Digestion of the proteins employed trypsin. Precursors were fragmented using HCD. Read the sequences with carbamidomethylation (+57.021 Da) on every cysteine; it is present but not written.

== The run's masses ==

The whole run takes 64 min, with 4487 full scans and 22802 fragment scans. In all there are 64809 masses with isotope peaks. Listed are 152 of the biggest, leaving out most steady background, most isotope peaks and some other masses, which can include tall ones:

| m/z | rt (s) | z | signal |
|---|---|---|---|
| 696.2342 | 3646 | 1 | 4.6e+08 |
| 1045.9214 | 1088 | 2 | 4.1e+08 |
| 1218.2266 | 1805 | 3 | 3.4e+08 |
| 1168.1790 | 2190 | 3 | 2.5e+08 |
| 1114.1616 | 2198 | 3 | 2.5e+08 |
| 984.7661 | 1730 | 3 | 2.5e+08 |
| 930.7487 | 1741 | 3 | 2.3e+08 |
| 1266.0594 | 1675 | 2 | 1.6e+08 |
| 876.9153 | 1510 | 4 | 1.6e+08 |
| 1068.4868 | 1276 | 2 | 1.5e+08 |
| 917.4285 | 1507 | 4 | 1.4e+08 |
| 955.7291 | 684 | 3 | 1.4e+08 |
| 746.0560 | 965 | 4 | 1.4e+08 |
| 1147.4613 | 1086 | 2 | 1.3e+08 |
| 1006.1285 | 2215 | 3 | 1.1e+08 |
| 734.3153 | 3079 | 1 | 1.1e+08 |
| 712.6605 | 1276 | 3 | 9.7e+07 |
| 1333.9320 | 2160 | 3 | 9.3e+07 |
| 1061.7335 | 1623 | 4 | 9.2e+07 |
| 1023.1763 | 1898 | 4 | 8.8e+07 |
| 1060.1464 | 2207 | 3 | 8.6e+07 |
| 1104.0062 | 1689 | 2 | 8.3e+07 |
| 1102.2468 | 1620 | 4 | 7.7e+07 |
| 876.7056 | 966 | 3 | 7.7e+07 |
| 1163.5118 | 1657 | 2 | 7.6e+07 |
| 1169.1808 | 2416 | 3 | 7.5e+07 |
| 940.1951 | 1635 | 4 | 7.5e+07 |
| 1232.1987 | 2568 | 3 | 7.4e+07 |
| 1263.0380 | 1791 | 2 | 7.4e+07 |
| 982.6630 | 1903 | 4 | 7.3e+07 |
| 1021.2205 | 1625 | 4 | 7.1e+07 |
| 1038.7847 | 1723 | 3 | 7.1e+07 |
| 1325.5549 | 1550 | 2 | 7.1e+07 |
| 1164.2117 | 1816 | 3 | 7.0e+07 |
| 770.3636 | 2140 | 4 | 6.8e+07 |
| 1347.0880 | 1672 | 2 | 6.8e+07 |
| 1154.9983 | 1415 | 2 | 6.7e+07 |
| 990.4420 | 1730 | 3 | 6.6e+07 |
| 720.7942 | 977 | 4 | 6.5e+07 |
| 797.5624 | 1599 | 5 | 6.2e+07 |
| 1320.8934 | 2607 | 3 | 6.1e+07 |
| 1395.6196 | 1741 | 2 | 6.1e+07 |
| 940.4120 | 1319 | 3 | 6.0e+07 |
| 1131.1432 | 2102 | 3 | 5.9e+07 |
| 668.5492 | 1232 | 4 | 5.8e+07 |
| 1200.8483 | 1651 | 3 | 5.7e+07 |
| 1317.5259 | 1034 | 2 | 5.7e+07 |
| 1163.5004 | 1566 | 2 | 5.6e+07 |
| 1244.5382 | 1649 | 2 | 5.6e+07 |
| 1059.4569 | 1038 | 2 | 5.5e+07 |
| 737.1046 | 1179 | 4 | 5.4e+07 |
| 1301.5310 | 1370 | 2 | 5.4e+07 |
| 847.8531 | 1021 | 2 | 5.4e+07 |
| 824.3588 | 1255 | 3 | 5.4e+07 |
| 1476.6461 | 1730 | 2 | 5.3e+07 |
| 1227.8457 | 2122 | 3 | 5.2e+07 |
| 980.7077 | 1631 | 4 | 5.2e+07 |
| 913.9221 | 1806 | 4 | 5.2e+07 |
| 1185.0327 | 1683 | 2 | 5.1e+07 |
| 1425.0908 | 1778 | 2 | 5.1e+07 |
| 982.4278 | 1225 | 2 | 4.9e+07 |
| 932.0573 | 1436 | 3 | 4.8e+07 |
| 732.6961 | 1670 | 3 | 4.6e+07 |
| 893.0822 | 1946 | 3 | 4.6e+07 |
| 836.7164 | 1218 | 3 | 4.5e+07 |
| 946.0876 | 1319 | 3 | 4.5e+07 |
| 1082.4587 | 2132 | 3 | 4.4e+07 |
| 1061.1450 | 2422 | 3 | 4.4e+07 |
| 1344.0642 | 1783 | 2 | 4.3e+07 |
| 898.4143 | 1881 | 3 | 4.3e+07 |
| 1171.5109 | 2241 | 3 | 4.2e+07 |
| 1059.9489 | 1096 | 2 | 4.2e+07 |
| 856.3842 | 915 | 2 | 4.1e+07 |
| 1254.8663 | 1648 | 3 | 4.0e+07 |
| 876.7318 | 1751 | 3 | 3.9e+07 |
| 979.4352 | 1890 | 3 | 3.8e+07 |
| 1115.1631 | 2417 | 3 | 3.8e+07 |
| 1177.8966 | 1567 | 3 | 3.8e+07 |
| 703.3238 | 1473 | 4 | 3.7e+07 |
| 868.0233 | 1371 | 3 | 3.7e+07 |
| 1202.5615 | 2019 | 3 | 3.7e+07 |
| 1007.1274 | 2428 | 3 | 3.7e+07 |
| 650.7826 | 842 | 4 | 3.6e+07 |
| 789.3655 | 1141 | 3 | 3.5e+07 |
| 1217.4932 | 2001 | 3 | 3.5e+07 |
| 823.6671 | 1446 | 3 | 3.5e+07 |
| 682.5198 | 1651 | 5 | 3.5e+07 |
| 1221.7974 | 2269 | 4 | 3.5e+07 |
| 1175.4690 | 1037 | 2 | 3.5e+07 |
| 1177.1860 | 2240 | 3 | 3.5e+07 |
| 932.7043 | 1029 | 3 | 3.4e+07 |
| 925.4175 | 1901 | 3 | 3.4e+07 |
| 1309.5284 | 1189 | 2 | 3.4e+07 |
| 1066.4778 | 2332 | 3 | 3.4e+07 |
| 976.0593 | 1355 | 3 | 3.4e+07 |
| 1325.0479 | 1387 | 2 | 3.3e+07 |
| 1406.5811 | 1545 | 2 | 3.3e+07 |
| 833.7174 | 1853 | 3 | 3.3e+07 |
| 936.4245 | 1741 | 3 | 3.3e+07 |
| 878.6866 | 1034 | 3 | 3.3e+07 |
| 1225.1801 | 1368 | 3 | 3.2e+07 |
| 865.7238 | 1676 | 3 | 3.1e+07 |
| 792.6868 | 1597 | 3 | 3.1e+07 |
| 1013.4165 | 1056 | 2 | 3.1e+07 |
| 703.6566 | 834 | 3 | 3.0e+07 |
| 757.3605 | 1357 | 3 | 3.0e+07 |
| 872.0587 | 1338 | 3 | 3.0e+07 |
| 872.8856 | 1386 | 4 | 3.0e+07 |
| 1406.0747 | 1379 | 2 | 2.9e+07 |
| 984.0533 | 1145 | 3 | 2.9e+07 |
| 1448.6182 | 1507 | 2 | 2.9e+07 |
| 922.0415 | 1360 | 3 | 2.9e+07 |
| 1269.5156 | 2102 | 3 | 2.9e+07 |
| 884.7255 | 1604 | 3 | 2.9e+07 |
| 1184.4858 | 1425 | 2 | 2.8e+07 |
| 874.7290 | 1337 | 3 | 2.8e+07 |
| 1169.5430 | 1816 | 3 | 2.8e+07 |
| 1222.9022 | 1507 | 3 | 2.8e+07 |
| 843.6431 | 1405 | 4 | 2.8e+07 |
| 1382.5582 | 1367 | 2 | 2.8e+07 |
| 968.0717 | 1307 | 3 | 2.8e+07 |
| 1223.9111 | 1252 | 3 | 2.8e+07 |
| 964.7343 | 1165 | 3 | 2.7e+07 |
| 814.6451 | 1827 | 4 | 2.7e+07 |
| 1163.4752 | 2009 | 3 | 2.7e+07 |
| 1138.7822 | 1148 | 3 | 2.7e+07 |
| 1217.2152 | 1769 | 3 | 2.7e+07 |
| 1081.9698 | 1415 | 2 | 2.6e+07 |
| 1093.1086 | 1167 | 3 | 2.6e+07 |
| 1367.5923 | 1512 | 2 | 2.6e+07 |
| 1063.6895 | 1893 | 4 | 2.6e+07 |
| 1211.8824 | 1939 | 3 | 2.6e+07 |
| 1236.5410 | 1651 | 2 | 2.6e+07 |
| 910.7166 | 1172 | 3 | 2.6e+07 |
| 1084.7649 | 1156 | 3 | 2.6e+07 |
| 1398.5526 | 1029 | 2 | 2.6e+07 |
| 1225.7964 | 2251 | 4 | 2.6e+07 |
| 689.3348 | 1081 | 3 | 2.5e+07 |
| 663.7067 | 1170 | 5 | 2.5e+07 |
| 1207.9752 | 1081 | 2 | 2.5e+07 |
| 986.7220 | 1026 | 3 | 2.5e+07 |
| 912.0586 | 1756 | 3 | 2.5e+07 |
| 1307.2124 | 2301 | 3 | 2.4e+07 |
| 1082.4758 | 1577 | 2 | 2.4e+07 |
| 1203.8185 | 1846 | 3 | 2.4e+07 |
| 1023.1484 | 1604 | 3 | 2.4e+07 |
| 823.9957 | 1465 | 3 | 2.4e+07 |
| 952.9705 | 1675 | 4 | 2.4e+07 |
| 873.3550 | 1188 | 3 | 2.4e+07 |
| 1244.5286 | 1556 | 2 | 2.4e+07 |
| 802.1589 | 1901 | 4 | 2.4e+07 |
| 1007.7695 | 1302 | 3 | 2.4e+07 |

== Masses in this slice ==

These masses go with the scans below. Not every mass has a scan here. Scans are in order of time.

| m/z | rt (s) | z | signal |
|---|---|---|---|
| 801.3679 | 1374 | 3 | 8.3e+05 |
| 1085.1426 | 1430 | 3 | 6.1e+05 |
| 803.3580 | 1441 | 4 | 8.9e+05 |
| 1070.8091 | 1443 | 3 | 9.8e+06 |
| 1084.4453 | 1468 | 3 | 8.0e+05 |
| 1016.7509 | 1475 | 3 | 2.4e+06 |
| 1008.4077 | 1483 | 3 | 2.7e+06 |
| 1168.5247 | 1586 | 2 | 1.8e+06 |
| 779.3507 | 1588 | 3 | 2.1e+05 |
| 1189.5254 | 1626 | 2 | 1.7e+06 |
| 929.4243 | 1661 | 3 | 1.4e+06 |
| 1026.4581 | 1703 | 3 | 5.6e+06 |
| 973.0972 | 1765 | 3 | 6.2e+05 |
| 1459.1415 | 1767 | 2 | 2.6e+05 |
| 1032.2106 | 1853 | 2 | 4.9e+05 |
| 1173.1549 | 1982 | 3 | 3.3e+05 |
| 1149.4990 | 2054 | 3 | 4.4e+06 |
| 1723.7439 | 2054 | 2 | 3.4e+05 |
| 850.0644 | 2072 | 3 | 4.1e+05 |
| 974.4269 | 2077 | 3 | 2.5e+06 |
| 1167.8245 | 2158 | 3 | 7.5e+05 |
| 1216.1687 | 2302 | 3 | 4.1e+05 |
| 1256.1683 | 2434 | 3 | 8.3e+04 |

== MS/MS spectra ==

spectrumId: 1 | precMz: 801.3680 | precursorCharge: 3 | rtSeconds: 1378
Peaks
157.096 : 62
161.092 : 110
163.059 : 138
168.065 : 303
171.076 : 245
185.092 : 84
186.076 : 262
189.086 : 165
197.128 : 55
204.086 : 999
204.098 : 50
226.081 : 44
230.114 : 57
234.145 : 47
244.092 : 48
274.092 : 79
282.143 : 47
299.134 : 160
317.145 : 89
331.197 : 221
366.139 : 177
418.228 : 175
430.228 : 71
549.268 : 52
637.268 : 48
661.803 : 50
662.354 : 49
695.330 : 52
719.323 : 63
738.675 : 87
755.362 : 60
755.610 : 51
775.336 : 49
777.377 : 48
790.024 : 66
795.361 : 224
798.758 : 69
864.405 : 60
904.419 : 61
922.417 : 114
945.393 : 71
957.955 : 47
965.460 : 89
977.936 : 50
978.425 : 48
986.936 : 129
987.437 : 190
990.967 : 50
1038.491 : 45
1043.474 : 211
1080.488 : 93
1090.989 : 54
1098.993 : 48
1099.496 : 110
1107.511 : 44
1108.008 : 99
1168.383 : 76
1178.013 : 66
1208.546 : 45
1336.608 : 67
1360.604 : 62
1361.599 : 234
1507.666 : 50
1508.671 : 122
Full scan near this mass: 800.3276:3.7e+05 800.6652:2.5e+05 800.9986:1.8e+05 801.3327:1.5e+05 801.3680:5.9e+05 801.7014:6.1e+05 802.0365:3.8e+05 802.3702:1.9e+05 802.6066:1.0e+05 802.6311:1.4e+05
Proposed sequence: STQIENQHQGAQDTSDLMSPSK, 99%
Annotated peaks:
* 234.145 = y2+
* 331.197 = y3+
* 418.228 = y4+
* 549.268 = y5+
* 662.354 = y6+
* 777.377 = y7+
* 864.405 = y8+
* 965.460 = y9+
* 1080.488 = y10+
* 1208.546 = y11+
* 1336.608 = y13+
* 922.417 = y17++
* 986.936 = y18++
* 1043.474 = y19++
* 1107.511 = y20++
* 738.675 = y20+++
* 189.086 = b2+
* 317.145 = b3+
* 430.228 = b4+
* 661.803 = b12++
* 719.323 = b13++
* 157.096 = y3-H2O++
* 977.936 = y18-H2O++
* 978.425 = y18-NH3++
* 1098.993 = y20-NH3++
* 171.076 = b2-H2O+
* 299.134 = b3-H2O+
* 161.092 = a2+
* 795.361 = precursor-H2O+++
* 185.092 = internal SP
* 226.081 = internal EN-H2O
* 230.114 = internal TQ
* 244.092 = internal EN
* 987.437 = y18++ isotope
* 1099.496 = y20-NH3++ isotope
* 1108.008 = y20++ isotope

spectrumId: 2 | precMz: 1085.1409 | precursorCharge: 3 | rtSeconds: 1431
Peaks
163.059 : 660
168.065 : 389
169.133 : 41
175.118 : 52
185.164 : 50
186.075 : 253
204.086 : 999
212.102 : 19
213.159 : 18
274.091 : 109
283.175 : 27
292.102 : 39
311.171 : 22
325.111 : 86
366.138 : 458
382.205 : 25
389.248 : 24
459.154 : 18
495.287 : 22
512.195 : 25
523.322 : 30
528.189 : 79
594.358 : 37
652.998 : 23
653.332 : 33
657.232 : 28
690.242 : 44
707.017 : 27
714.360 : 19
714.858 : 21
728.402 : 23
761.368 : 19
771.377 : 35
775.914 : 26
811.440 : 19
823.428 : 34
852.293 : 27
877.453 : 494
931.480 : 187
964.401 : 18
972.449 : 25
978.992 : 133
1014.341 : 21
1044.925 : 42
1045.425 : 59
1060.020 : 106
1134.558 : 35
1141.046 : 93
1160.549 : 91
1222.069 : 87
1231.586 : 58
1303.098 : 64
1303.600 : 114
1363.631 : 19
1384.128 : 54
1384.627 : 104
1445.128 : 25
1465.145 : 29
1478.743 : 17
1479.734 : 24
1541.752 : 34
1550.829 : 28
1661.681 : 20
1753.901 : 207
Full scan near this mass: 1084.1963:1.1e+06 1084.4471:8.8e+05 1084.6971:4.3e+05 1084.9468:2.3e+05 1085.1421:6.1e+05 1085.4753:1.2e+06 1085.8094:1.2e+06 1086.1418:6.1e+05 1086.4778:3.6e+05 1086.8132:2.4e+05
Proposed sequence: LVGGPVAGGDPNQTIR, glycosylated (about 1703 Da of glycan, composition uncertain), 90%
Annotated peaks:
* 175.118 = y1+
* 389.248 = y3+
* 728.402 = y6+
* 213.159 = b2+
* 523.322 = b6+
* 594.358 = b7+
* 823.428 = b10+
* 185.164 = a2+
* 168.065 = ox HexNAc-2H2O
* 186.075 = ox HexNAc-H2O
* 204.086 = ox HexNAc
* 366.138 = ox HexHexNAc
* 528.189 = ox Hex2HexNAc
* 652.998 = Y2+++
* 707.017 = Y3+++
* 775.914 = Y0++
* 877.453 = Y1++
* 978.992 = Y2++
* 1060.020 = Y3++
* 1141.046 = Y4++
* 1222.069 = Y5++
* 1550.829 = Y0+
* 1753.901 = Y1+
* 212.102 = internal PN
* 311.171 = internal VGGP
* 382.205 = internal PVAGG
* 653.332 = Y2+++ isotope

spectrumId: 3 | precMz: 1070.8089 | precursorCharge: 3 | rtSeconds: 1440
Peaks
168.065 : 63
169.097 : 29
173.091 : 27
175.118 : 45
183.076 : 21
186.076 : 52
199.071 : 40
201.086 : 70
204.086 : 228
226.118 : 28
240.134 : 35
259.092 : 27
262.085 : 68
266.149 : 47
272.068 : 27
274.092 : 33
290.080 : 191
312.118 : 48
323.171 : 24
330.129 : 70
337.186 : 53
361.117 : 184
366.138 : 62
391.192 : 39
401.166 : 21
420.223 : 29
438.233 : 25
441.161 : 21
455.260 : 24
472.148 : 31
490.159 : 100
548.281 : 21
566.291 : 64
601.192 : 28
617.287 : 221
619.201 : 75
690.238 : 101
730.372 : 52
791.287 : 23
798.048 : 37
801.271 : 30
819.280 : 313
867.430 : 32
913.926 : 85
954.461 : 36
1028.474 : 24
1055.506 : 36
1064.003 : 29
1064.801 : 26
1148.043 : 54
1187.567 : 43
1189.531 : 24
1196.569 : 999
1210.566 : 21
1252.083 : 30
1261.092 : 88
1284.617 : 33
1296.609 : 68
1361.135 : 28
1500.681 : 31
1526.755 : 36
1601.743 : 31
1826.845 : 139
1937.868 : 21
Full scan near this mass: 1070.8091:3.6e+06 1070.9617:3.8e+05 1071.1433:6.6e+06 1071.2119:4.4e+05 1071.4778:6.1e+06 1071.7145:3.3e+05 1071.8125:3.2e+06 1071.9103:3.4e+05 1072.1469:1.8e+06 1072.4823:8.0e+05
Proposed sequence: CEAEEAEPPAATQPQTSETQTSHLPESER, 99%
Annotated peaks:
* 175.118 = y1+
* 391.192 = y3+
* 617.287 = y5+
* 730.372 = y6+
* 867.430 = y7+
* 954.461 = y8+
* 1055.506 = y9+
* 1284.617 = y11+
* 1500.681 = y13+
* 1601.743 = y14+
* 1826.845 = y16+
* 913.926 = y16++
* 1028.474 = y18++
* 1064.003 = y19++
* 1148.043 = y21++
* 1196.569 = y22++
* 1261.092 = y23++
* 1296.609 = y24++
* 1361.135 = y25++
* 290.080 = b2+
* 361.117 = b3+
* 490.159 = b4+
* 619.201 = b5+
* 690.238 = b6+
* 819.280 = b7+
* 1937.868 = y17-NH3+
* 1187.567 = y22-H2O++
* 1252.083 = y23-H2O++
* 272.068 = b2-H2O+
* 472.148 = b4-H2O+
* 601.192 = b5-H2O+
* 801.271 = b7-H2O+
* 262.085 = a2+
* 791.287 = a7+
* 1064.801 = precursor-H2O+++
* 169.097 = internal PA
* 173.091 = internal AT
* 183.076 = internal EA-H2O
* 201.086 = internal EA
* 226.118 = internal QP
* 240.134 = internal PAA
* 259.092 = internal EE
* 266.149 = internal PPA
* 312.118 = internal EAE-H2O
* 330.129 = internal EAE
* 337.186 = internal PPAA
* 401.166 = internal AEEA
* 438.233 = internal PPAAT
* 566.291 = internal PPAATQ

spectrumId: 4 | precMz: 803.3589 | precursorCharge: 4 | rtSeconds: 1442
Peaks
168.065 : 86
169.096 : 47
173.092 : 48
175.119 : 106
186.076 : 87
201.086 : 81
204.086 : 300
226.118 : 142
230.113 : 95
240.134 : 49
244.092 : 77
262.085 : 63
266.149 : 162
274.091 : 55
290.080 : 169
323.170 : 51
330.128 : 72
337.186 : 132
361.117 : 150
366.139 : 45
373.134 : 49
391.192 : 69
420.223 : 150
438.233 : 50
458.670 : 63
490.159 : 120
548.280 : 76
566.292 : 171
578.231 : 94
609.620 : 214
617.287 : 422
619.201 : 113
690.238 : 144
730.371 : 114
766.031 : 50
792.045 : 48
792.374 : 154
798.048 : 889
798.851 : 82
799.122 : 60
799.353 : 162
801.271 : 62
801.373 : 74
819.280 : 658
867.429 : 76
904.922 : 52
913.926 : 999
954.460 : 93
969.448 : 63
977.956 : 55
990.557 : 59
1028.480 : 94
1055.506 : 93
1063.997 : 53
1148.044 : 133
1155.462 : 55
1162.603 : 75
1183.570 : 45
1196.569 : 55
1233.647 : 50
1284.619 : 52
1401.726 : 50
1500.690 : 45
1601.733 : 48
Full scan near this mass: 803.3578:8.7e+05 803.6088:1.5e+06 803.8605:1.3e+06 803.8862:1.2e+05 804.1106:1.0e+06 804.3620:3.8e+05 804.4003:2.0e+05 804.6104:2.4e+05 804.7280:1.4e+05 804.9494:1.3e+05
The same neutral mass as scan 3, in a different charge state and at about the same time. Shared peaks include that scan's y11+, y13+, y14+, y16++, y18++, y19++, y21++ and y22++.
Proposed sequence: CEAEEAEPPAATQPQTSETQTSHLPESER, 99%
Annotated peaks:
* 175.119 = y1+
* 391.192 = y3+
* 617.287 = y5+
* 730.371 = y6+
* 867.429 = y7+
* 954.460 = y8+
* 1055.506 = y9+
* 1183.570 = y10+
* 1284.619 = y11+
* 1500.690 = y13+
* 1601.733 = y14+
* 801.373 = y14++
* 913.926 = y16++
* 609.620 = y16+++
* 977.956 = y17++
* 1028.480 = y18++
* 1063.997 = y19++
* 1148.044 = y21++
* 1196.569 = y22++
* 798.048 = y22+++
* 290.080 = b2+
* 361.117 = b3+
* 490.159 = b4+
* 619.201 = b5+
* 690.238 = b6+
* 819.280 = b7+
* 1155.462 = b11+
* 904.922 = y16-H2O++
* 969.448 = y17-NH3++
* 801.271 = b7-H2O+
* 262.085 = a2+
* 798.851 = precursor-H2O++++
* 169.096 = internal PA
* 173.092 = internal AT
* 201.086 = internal EA
* 226.118 = internal QP
* 230.113 = internal TQ
* 240.134 = internal PAA
* 266.149 = internal PPA
* 330.128 = internal EAE
* 337.186 = internal PPAA
* 438.233 = internal PPAAT
* 566.292 = internal PPAATQ

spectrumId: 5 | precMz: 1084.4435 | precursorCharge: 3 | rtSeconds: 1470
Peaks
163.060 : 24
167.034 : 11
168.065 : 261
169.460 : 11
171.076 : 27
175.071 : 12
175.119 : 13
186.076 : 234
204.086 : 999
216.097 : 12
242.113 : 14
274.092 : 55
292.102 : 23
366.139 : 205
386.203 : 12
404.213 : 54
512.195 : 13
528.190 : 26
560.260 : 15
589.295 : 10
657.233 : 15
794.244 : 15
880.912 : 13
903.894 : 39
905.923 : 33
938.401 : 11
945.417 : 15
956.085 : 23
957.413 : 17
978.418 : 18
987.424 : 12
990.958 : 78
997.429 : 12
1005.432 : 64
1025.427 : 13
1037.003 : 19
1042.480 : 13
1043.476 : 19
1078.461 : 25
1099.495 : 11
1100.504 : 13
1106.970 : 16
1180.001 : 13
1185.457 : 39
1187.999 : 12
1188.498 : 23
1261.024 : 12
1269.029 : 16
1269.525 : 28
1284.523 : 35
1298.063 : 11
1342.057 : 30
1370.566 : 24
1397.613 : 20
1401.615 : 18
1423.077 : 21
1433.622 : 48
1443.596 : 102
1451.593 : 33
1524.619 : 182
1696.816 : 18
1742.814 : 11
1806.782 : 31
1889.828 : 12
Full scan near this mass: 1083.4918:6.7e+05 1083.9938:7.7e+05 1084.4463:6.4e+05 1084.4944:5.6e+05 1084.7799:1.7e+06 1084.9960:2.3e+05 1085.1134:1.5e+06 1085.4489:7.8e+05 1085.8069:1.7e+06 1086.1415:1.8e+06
Proposed sequence: NASHLVCSACFGPCAR, glycosylated (about 1445 Da of glycan, composition uncertain), 90%
Annotated peaks:
* 175.119 = y1+
* 560.260 = y5+
* 938.401 = y8+
* 1025.427 = y9+
* 1185.457 = y10+
* 1284.523 = y11+
* 1397.613 = y12+
* 1401.615 = b13+
* 168.065 = ox HexNAc-2H2O
* 186.076 = ox HexNAc-H2O
* 204.086 = ox HexNAc
* 366.139 = ox HexHexNAc
* 512.195 = ox HexHexNAcFuc
* 528.190 = ox Hex2HexNAc
* 903.894 = Y0++
* 1005.432 = Y1++
* 1078.461 = Y1+Fuc++
* 1106.970 = Y2++
* 1180.001 = Y2+Fuc++
* 1187.999 = Y3++
* 1269.029 = Y4++
* 1806.782 = Y0+
* 1188.498 = Y3++ isotope
* 1269.525 = Y4++ isotope

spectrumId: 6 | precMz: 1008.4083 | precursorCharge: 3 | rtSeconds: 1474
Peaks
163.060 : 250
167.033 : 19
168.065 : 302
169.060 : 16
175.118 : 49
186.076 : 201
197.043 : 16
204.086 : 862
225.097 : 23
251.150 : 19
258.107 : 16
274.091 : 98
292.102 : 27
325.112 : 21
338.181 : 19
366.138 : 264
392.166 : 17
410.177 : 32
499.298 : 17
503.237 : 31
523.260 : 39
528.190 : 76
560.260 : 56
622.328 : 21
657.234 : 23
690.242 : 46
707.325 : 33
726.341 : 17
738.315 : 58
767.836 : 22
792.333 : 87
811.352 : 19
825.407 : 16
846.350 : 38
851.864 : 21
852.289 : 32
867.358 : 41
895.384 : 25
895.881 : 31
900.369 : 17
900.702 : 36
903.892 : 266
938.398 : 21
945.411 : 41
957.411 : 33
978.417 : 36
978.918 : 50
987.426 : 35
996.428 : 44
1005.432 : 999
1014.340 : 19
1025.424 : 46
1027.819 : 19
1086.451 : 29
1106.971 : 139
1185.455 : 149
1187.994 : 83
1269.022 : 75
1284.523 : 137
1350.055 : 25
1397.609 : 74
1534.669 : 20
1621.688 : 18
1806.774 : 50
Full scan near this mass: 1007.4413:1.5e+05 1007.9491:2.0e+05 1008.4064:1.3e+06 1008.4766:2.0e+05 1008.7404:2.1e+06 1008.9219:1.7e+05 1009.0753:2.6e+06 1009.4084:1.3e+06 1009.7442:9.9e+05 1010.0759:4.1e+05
Proposed sequence: NASHLVCSACFGPCAR, glycosylated (about 1216 Da of glycan, composition uncertain), 90%
Annotated peaks:
* 175.118 = y1+
* 503.237 = y4+
* 560.260 = y5+
* 707.325 = y6+
* 867.358 = y7+
* 938.398 = y8+
* 1025.424 = y9+
* 1185.455 = y10+
* 1284.523 = y11+
* 1397.609 = y12+
* 1534.669 = y13+
* 767.836 = y13++
* 1621.688 = y14+
* 811.352 = y14++
* 410.177 = b4+
* 523.260 = b5+
* 622.328 = b6+
* 169.060 = b2-NH3+
* 392.166 = b4-H2O+
* 168.065 = ox HexNAc-2H2O
* 186.076 = ox HexNAc-H2O
* 204.086 = ox HexNAc
* 366.138 = ox HexHexNAc
* 528.190 = ox Hex2HexNAc
* 738.315 = Y2+++
* 792.333 = Y3+++
* 846.350 = Y4+++
* 900.369 = Y5+++
* 903.892 = Y0++
* 1005.432 = Y1++
* 1106.971 = Y2++
* 1187.994 = Y3++
* 1269.022 = Y4++
* 1350.055 = Y5++
* 1806.774 = Y0+
* 225.097 = internal SH
* 251.150 = internal HL
* 338.181 = internal SHL
* 900.702 = Y5+++ isotope

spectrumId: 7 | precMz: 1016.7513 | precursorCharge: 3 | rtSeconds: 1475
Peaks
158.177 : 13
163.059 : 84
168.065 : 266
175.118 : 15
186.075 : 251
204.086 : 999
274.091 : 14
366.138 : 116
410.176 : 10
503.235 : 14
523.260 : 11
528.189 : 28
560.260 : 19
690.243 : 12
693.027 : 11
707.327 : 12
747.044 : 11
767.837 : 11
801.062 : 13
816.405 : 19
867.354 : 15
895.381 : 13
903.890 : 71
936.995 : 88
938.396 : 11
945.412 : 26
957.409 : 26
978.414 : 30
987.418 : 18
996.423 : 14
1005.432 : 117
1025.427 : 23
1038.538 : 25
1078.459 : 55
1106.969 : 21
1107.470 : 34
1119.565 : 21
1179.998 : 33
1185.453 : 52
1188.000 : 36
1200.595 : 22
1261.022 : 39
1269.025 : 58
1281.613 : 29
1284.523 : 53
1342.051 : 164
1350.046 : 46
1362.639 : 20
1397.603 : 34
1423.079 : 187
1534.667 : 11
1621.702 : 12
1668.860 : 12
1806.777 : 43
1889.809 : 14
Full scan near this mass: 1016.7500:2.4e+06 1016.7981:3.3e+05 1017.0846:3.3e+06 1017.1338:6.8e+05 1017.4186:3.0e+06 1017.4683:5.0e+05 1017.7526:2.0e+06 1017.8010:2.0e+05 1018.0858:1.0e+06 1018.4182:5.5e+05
Proposed sequence: N[+1241.4545]ASHLVCSACFGPCAR, 90%
Annotated peaks:
* 175.118 = y1+
* 503.235 = y4+
* 560.260 = y5+
* 707.327 = y6+
* 867.354 = y7+
* 938.396 = y8+
* 1025.427 = y9+
* 1185.453 = y10+
* 1284.523 = y11+
* 1397.603 = y12+
* 1534.667 = y13+
* 767.837 = y13++
* 1621.702 = y14+
* 410.176 = b4+
* 523.260 = b5+
* 168.065 = ox HexNAc-2H2O
* 186.075 = ox HexNAc-H2O
* 204.086 = ox HexNAc
* 366.138 = ox HexHexNAc
* 528.189 = ox Hex2HexNAc
* 903.890 = Y0++
* 1005.432 = Y1++
* 1078.459 = Y1+Fuc++
* 1106.969 = Y2++
* 1179.998 = Y2+Fuc++
* 1188.000 = Y3++
* 1269.025 = Y4++
* 1350.046 = Y5++
* 1806.777 = Y0+
* 1107.470 = Y2++ isotope

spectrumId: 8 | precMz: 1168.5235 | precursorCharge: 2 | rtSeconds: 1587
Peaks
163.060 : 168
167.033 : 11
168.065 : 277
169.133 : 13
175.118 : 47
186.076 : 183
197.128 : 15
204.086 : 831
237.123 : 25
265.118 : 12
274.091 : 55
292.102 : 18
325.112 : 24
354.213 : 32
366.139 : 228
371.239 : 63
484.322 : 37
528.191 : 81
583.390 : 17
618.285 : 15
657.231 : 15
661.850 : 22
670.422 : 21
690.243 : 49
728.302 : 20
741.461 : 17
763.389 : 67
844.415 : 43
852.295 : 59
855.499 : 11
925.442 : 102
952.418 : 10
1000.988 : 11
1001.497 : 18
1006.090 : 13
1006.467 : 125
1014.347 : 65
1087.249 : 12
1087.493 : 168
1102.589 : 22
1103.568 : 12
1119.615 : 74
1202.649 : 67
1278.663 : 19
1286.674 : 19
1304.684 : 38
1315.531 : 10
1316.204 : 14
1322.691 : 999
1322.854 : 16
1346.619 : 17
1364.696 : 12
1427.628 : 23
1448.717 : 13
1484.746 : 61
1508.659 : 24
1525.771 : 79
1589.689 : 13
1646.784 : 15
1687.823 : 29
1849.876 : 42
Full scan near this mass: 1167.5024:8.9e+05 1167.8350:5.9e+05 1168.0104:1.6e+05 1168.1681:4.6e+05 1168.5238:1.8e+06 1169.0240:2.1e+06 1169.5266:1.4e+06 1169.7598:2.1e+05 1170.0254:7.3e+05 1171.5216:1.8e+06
Proposed sequence: TYNASVLPVR with an N-glycan of about 1216 Da, composition not settled, 90%
Annotated peaks:
* 175.118 = y1+
* 371.239 = y3+
* 484.322 = y4+
* 583.390 = y5+
* 670.422 = y6+
* 741.461 = y7+
* 855.499 = y8+
* 265.118 = b2+
* 354.213 = y3-NH3+
* 618.285 = b6-H2O+
* 237.123 = a2+
* 168.065 = ox HexNAc-2H2O
* 186.076 = ox HexNAc-H2O
* 204.086 = ox HexNAc
* 366.139 = ox HexHexNAc
* 528.191 = ox Hex2HexNAc
* 661.850 = Y1++
* 763.389 = Y2++
* 844.415 = Y3++
* 925.442 = Y4++
* 1006.467 = Y5++
* 1119.615 = Y0+
* 1322.691 = Y1+
* 1525.771 = Y2+
* 1687.823 = Y3+
* 1849.876 = Y4+
* 169.133 = internal PV-CO
* 197.128 = internal PV

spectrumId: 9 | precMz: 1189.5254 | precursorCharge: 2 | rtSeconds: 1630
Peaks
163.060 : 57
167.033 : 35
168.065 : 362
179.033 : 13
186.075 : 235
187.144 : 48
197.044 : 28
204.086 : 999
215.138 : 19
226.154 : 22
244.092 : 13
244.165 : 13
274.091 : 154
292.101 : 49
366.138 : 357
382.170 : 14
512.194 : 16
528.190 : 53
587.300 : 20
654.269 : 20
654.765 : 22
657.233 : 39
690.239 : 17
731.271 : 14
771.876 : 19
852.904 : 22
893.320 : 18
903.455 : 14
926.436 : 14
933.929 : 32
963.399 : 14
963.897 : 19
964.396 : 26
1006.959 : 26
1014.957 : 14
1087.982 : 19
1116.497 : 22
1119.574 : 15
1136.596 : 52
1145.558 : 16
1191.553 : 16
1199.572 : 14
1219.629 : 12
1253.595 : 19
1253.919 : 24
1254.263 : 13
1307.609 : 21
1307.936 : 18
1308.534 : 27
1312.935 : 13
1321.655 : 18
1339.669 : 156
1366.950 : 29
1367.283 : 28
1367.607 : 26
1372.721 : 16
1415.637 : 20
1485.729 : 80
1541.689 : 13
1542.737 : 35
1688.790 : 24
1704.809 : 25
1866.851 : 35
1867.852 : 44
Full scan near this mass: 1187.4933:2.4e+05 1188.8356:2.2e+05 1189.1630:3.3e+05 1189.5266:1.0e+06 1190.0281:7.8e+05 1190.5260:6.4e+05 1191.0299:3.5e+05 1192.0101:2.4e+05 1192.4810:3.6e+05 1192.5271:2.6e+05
Proposed sequence: ENVGIYNLSK carrying about 1241 Da of N-glycan of unsettled composition, 90%
Annotated peaks:
* 244.092 = b2+
* 903.455 = b8+
* 382.170 = b4-H2O+
* 168.065 = ox HexNAc-2H2O
* 186.075 = ox HexNAc-H2O
* 204.086 = ox HexNAc
* 366.138 = ox HexHexNAc
* 512.194 = ox HexHexNAcFuc
* 528.190 = ox Hex2HexNAc
* 771.876 = Y2++
* 852.904 = Y3++
* 933.929 = Y4++
* 1014.957 = Y5++
* 1136.596 = Y0+
* 1339.669 = Y1+
* 1485.729 = Y1+Fuc+
* 1542.737 = Y2+
* 1688.790 = Y2+Fuc+
* 1704.809 = Y3+
* 1866.851 = Y4+
* 1867.852 = Y4+ isotope

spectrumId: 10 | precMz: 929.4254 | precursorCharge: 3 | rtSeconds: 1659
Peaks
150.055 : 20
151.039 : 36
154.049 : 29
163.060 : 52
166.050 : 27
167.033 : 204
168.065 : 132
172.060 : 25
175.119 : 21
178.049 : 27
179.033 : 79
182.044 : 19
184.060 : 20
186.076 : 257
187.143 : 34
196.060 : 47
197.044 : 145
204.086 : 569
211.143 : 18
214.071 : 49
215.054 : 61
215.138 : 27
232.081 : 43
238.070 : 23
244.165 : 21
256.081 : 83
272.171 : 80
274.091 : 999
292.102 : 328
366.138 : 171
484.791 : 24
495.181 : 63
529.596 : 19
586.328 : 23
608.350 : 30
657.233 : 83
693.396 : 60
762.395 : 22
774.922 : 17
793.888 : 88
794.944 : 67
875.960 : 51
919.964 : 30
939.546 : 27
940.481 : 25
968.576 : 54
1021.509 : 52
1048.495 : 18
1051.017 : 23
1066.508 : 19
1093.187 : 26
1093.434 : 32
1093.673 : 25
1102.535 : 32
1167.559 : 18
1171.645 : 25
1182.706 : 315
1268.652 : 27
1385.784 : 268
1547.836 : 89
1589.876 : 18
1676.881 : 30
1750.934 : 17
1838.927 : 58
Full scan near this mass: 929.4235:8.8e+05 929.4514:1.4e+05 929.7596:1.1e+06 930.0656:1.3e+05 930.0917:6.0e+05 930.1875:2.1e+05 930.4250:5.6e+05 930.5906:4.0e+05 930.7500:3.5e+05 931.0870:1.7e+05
Proposed sequence: unidentified

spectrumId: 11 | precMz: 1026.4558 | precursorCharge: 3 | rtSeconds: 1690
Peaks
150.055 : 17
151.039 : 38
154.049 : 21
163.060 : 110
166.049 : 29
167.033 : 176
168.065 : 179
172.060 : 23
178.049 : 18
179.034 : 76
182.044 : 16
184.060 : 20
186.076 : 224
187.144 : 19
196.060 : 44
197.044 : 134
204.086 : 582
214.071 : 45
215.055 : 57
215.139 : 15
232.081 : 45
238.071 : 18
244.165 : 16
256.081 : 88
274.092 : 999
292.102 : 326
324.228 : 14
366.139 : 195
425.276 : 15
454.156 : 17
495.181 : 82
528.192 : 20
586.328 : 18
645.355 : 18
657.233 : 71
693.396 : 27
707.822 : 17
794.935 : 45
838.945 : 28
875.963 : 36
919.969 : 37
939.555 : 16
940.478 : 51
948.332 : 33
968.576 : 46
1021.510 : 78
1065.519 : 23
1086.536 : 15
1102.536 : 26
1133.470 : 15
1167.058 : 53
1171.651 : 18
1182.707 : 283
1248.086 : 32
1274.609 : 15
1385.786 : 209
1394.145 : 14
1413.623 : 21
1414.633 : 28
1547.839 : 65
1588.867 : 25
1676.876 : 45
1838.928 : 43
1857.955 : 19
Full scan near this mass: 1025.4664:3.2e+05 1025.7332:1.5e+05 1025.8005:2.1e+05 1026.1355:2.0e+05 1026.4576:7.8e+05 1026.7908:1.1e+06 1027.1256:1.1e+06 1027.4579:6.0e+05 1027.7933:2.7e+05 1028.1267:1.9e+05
Proposed sequence: TLPILTTQAPK with O-linked sugar of composition HexNAc2Hex2NeuAc4 (+1894.646 Da); the site is not settled, 90%
Annotated peaks:
* 244.165 = y2+
* 645.355 = y6+
* 968.576 = y9+
* 215.139 = b2+
* 425.276 = b4+
* 939.555 = b9+
* 187.144 = a2+
* 168.065 = ox HexNAc-2H2O
* 186.076 = ox HexNAc-H2O
* 204.086 = ox HexNAc
* 274.092 = ox NeuAc-H2O
* 292.102 = ox NeuAc
* 366.139 = ox HexHexNAc
* 528.192 = ox Hex2HexNAc
* 657.233 = ox HexHexNAcNeuAc
* 693.396 = Y1++
* 1182.707 = Y0+
* 1385.786 = Y1+
* 324.228 = internal LPI

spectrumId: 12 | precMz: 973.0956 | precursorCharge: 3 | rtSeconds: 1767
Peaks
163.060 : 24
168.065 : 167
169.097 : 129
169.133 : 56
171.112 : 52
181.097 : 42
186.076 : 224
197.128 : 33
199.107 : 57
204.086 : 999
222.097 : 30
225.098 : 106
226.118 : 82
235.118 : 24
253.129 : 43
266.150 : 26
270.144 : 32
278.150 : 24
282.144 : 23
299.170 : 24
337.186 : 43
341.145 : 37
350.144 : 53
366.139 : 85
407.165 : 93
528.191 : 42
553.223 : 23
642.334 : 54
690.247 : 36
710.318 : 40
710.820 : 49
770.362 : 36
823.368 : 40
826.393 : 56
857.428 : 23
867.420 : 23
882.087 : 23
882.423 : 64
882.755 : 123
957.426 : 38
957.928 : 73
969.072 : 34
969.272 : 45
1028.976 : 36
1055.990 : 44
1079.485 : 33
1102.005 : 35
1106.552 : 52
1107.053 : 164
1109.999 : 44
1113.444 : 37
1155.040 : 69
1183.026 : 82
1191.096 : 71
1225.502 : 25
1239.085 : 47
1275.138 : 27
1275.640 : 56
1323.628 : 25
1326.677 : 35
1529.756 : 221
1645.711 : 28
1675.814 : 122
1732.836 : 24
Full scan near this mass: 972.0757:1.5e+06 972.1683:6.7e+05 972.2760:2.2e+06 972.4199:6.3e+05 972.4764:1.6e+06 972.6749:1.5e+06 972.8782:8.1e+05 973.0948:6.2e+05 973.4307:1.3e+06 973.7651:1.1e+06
Proposed sequence: LENITNPWSPR, glycosylated (about 1591 Da of glycan, composition uncertain), 90%
Annotated peaks:
* 642.334 = y5+
* 857.428 = y7+
* 168.065 = ox HexNAc-2H2O
* 186.076 = ox HexNAc-H2O
* 204.086 = ox HexNAc
* 366.139 = ox HexHexNAc
* 528.191 = ox Hex2HexNAc
* 1028.976 = Y4++
* 1109.999 = Y5++
* 1326.677 = Y0+
* 1529.756 = Y1+
* 1675.814 = Y1+Fuc+
* 1732.836 = Y2+

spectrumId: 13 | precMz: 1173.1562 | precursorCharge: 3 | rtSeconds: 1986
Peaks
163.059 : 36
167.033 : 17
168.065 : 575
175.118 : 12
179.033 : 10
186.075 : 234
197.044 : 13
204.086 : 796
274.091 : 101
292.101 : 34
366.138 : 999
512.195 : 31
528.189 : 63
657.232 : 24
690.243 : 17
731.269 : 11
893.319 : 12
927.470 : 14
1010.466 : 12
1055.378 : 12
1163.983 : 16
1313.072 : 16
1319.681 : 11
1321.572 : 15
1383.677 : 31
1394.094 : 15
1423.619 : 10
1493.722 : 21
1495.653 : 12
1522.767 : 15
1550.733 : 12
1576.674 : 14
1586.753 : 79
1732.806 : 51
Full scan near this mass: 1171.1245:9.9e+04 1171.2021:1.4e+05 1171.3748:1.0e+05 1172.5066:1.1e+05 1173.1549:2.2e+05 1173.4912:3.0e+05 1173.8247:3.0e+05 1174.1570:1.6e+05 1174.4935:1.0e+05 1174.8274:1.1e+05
Proposed sequence: no peptide assigned

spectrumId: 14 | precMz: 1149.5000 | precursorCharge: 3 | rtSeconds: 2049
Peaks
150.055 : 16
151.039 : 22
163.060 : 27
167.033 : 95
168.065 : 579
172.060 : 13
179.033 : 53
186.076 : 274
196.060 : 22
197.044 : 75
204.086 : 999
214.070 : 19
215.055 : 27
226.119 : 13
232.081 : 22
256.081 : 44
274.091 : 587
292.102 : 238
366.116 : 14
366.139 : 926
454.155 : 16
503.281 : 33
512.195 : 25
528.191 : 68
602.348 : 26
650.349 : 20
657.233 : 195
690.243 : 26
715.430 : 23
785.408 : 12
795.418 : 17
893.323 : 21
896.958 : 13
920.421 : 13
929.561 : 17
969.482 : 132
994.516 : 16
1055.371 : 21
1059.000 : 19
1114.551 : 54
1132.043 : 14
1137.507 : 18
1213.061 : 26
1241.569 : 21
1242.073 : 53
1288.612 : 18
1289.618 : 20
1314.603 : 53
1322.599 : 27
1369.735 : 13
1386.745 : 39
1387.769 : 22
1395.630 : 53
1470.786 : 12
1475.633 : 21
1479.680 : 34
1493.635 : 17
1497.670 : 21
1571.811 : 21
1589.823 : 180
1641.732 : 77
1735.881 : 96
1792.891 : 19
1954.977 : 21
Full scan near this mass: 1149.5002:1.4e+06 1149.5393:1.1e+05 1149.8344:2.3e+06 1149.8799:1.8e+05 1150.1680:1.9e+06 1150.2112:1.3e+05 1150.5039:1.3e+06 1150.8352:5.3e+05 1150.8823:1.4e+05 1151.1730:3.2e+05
Proposed sequence: EVN[+2059.7349]DTLLVNELK, 90%
Annotated peaks:
* 503.281 = y4+
* 602.348 = y5+
* 715.430 = y6+
* 929.561 = y8+
* 785.408 = b7+
* 168.065 = ox HexNAc-2H2O
* 186.076 = ox HexNAc-H2O
* 204.086 = ox HexNAc
* 274.091 = ox NeuAc-H2O
* 292.102 = ox NeuAc
* 366.139 = ox HexHexNAc
* 512.195 = ox HexHexNAcFuc
* 528.191 = ox Hex2HexNAc
* 657.233 = ox HexHexNAcNeuAc
* 795.418 = Y1++
* 896.958 = Y2++
* 1059.000 = Y4++
* 1386.745 = Y0+
* 1589.823 = Y1+
* 1735.881 = Y1+Fuc+
* 1792.891 = Y2+

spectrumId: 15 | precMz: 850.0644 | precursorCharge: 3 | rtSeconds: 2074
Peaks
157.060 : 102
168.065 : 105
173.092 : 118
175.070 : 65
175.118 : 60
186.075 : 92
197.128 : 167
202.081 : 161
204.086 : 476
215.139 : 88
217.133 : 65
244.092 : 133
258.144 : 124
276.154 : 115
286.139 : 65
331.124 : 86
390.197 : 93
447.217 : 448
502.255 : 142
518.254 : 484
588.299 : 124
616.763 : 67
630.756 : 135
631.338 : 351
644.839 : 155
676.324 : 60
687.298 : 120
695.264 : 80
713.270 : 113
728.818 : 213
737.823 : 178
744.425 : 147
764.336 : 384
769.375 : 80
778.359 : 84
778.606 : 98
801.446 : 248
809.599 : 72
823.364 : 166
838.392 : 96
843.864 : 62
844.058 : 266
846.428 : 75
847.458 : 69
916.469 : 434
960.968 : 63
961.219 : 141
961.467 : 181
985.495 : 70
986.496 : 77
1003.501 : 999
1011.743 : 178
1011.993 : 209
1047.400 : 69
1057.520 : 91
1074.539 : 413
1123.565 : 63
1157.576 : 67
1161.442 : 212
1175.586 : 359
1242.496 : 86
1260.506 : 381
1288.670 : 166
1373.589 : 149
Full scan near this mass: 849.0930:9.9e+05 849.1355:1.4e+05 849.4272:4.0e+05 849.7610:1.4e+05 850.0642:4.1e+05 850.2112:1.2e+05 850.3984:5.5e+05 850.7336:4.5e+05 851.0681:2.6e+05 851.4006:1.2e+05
Proposed sequence: unassigned

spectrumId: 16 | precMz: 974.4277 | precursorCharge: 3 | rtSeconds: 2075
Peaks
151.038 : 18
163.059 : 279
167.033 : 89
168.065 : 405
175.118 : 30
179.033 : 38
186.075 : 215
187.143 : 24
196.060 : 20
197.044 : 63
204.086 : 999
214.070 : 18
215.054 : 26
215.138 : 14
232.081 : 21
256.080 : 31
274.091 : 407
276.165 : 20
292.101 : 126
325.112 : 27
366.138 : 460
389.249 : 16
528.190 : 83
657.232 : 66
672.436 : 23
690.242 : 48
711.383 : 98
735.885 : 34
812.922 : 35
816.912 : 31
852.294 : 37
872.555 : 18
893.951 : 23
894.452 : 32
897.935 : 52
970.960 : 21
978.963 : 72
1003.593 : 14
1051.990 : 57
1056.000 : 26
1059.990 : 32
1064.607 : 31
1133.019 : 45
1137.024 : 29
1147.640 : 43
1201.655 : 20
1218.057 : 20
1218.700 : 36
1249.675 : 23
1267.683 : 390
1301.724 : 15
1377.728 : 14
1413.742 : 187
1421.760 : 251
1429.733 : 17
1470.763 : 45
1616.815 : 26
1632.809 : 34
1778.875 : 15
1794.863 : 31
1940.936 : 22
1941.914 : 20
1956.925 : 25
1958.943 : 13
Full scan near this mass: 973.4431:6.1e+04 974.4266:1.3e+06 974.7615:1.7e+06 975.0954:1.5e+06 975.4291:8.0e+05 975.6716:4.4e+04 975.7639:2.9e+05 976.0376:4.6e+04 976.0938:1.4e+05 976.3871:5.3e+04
Proposed sequence: TNMSLGLILTR, glycosylated (about 1703 Da of glycan, composition uncertain), 90%
Annotated peaks:
* 175.118 = y1+
* 276.165 = y2+
* 389.249 = y3+
* 672.436 = y6+
* 872.555 = y8+
* 1003.593 = y9+
* 168.065 = ox HexNAc-2H2O
* 186.075 = ox HexNAc-H2O
* 204.086 = ox HexNAc
* 366.138 = ox HexHexNAc
* 528.190 = ox Hex2HexNAc
* 711.383 = Y1++
* 812.922 = Y2++
* 893.951 = Y3++
* 1056.000 = Y5++
* 1421.760 = Y1+
* 187.143 = internal LT-CO
* 215.138 = internal LT
* 894.452 = Y3++ isotope

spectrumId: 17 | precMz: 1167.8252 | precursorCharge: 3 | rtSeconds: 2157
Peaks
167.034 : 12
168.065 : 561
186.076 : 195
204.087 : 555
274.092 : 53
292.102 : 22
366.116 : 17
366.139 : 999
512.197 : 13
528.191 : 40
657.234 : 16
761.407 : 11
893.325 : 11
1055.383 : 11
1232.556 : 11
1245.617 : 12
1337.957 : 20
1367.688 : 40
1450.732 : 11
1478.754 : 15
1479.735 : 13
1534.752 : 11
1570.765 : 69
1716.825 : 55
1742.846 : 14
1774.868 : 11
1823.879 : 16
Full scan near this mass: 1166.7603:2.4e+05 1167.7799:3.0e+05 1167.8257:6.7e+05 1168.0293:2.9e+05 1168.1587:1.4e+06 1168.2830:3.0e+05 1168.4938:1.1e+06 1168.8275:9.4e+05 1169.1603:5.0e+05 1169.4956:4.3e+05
Proposed sequence: not identified

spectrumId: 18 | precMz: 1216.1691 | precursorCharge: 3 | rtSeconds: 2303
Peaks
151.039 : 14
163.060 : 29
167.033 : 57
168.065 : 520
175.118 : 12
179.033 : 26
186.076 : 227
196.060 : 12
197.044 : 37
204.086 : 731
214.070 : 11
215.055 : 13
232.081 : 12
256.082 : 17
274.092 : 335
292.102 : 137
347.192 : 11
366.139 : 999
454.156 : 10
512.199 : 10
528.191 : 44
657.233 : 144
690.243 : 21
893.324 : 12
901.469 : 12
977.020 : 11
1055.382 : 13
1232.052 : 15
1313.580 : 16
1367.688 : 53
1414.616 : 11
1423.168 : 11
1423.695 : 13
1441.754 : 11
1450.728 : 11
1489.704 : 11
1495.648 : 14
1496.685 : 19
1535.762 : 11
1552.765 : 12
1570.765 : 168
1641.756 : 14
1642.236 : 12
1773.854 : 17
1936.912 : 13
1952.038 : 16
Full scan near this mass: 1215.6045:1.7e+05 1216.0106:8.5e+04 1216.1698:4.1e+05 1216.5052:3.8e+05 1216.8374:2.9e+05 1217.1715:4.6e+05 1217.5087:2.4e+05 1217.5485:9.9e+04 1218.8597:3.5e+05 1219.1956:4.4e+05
Proposed sequence: not identified

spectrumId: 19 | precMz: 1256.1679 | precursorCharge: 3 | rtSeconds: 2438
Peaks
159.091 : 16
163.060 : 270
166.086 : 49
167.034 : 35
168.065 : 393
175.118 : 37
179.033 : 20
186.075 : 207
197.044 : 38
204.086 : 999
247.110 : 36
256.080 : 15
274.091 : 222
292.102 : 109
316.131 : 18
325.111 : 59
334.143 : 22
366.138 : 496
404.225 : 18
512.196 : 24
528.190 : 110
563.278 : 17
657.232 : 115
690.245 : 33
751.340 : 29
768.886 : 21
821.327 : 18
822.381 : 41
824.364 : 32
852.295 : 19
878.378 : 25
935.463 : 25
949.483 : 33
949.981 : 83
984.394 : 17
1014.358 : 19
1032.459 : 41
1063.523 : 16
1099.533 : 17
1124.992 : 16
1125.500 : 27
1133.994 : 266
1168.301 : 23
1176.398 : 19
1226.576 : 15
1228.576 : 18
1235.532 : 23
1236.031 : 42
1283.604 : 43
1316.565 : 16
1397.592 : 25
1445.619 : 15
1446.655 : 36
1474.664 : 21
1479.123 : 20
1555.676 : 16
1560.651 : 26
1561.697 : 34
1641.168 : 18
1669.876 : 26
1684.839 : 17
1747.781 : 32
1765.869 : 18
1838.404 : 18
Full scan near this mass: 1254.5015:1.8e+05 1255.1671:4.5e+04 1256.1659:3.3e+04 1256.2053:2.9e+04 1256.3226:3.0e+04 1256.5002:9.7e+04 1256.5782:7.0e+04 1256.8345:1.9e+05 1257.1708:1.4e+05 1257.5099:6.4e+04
Proposed sequence: VM[+15.9949]SWWDYGYQIAGMANR carrying about 1703 Da of N-glycan of unsettled composition, 90%
Annotated peaks:
* 175.118 = y1+
* 247.110 = b2+
* 334.143 = b3+
* 821.327 = b6+
* 984.394 = b7+
* 1445.619 = b11+
* 316.131 = b3-H2O+
* 1555.676 = b13-H2O+
* 168.065 = ox HexNAc-2H2O
* 186.075 = ox HexNAc-H2O
* 204.086 = ox HexNAc
* 366.138 = ox HexHexNAc
* 528.190 = ox Hex2HexNAc
* 1032.459 = Y0++
* 1133.994 = Y1++
* 1235.532 = Y2++
* 1316.565 = Y3++
* 1397.592 = Y4++
* 159.091 = immonium W
* 1236.031 = Y2++ isotope

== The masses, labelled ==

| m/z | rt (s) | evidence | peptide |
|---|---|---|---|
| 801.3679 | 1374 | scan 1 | STQIENQHQGAQDTSDLMSPSK |
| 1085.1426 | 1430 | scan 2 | LVGGPVAGGDPNQTIR carrying about 1703 Da of N-glycan of unsettled composition |
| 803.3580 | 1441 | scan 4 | CEAEEAEPPAATQPQTSETQTSHLPESER |
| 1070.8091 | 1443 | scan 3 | CEAEEAEPPAATQPQTSETQTSHLPESER |
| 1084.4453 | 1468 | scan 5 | NASHLVCSACFGPCAR, glycosylated (about 1445 Da of glycan, composition uncertain) |
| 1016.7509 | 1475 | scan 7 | N[+1241.4545]ASHLVCSACFGPCAR |
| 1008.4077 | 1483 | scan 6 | NASHLVCSACFGPCAR with an N-glycan of about 1216 Da, composition not settled |
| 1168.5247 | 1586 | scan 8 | TYNASVLPVR with an N-glycan of about 1216 Da, composition not settled |
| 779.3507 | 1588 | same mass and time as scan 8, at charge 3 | TYNASVLPVR with an N-glycan of about 1216 Da, composition not settled |
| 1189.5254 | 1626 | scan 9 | ENVGIYNLSK with an N-glycan of about 1241 Da, composition not settled |
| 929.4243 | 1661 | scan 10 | unknown |
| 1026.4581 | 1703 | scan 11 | TLPILTTQAPK + O-linked sugar of composition HexNAc2Hex2NeuAc4 (+1894.646 Da) (site open) |
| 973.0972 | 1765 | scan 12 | LENITNPWSPR plus an N-glycan near 1591 Da; its composition is open |
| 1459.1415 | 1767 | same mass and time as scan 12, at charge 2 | LENITNPWSPR plus an N-glycan near 1591 Da; its composition is open |
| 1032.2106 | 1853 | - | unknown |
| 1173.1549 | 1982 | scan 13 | unknown |
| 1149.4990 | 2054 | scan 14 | EVN[+2059.7349]DTLLVNELK |
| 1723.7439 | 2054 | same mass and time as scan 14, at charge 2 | EVN[+2059.7349]DTLLVNELK |
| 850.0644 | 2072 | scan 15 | unknown |
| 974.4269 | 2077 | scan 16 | TNMSLGLILTR with an N-glycan of about 1703 Da, composition not settled |
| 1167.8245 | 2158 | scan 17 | unknown |
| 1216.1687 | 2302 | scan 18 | unknown |
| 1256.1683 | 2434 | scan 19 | VM[+15.9949]SWWDYGYQIAGMANR with an N-glycan of about 1703 Da, composition not settled |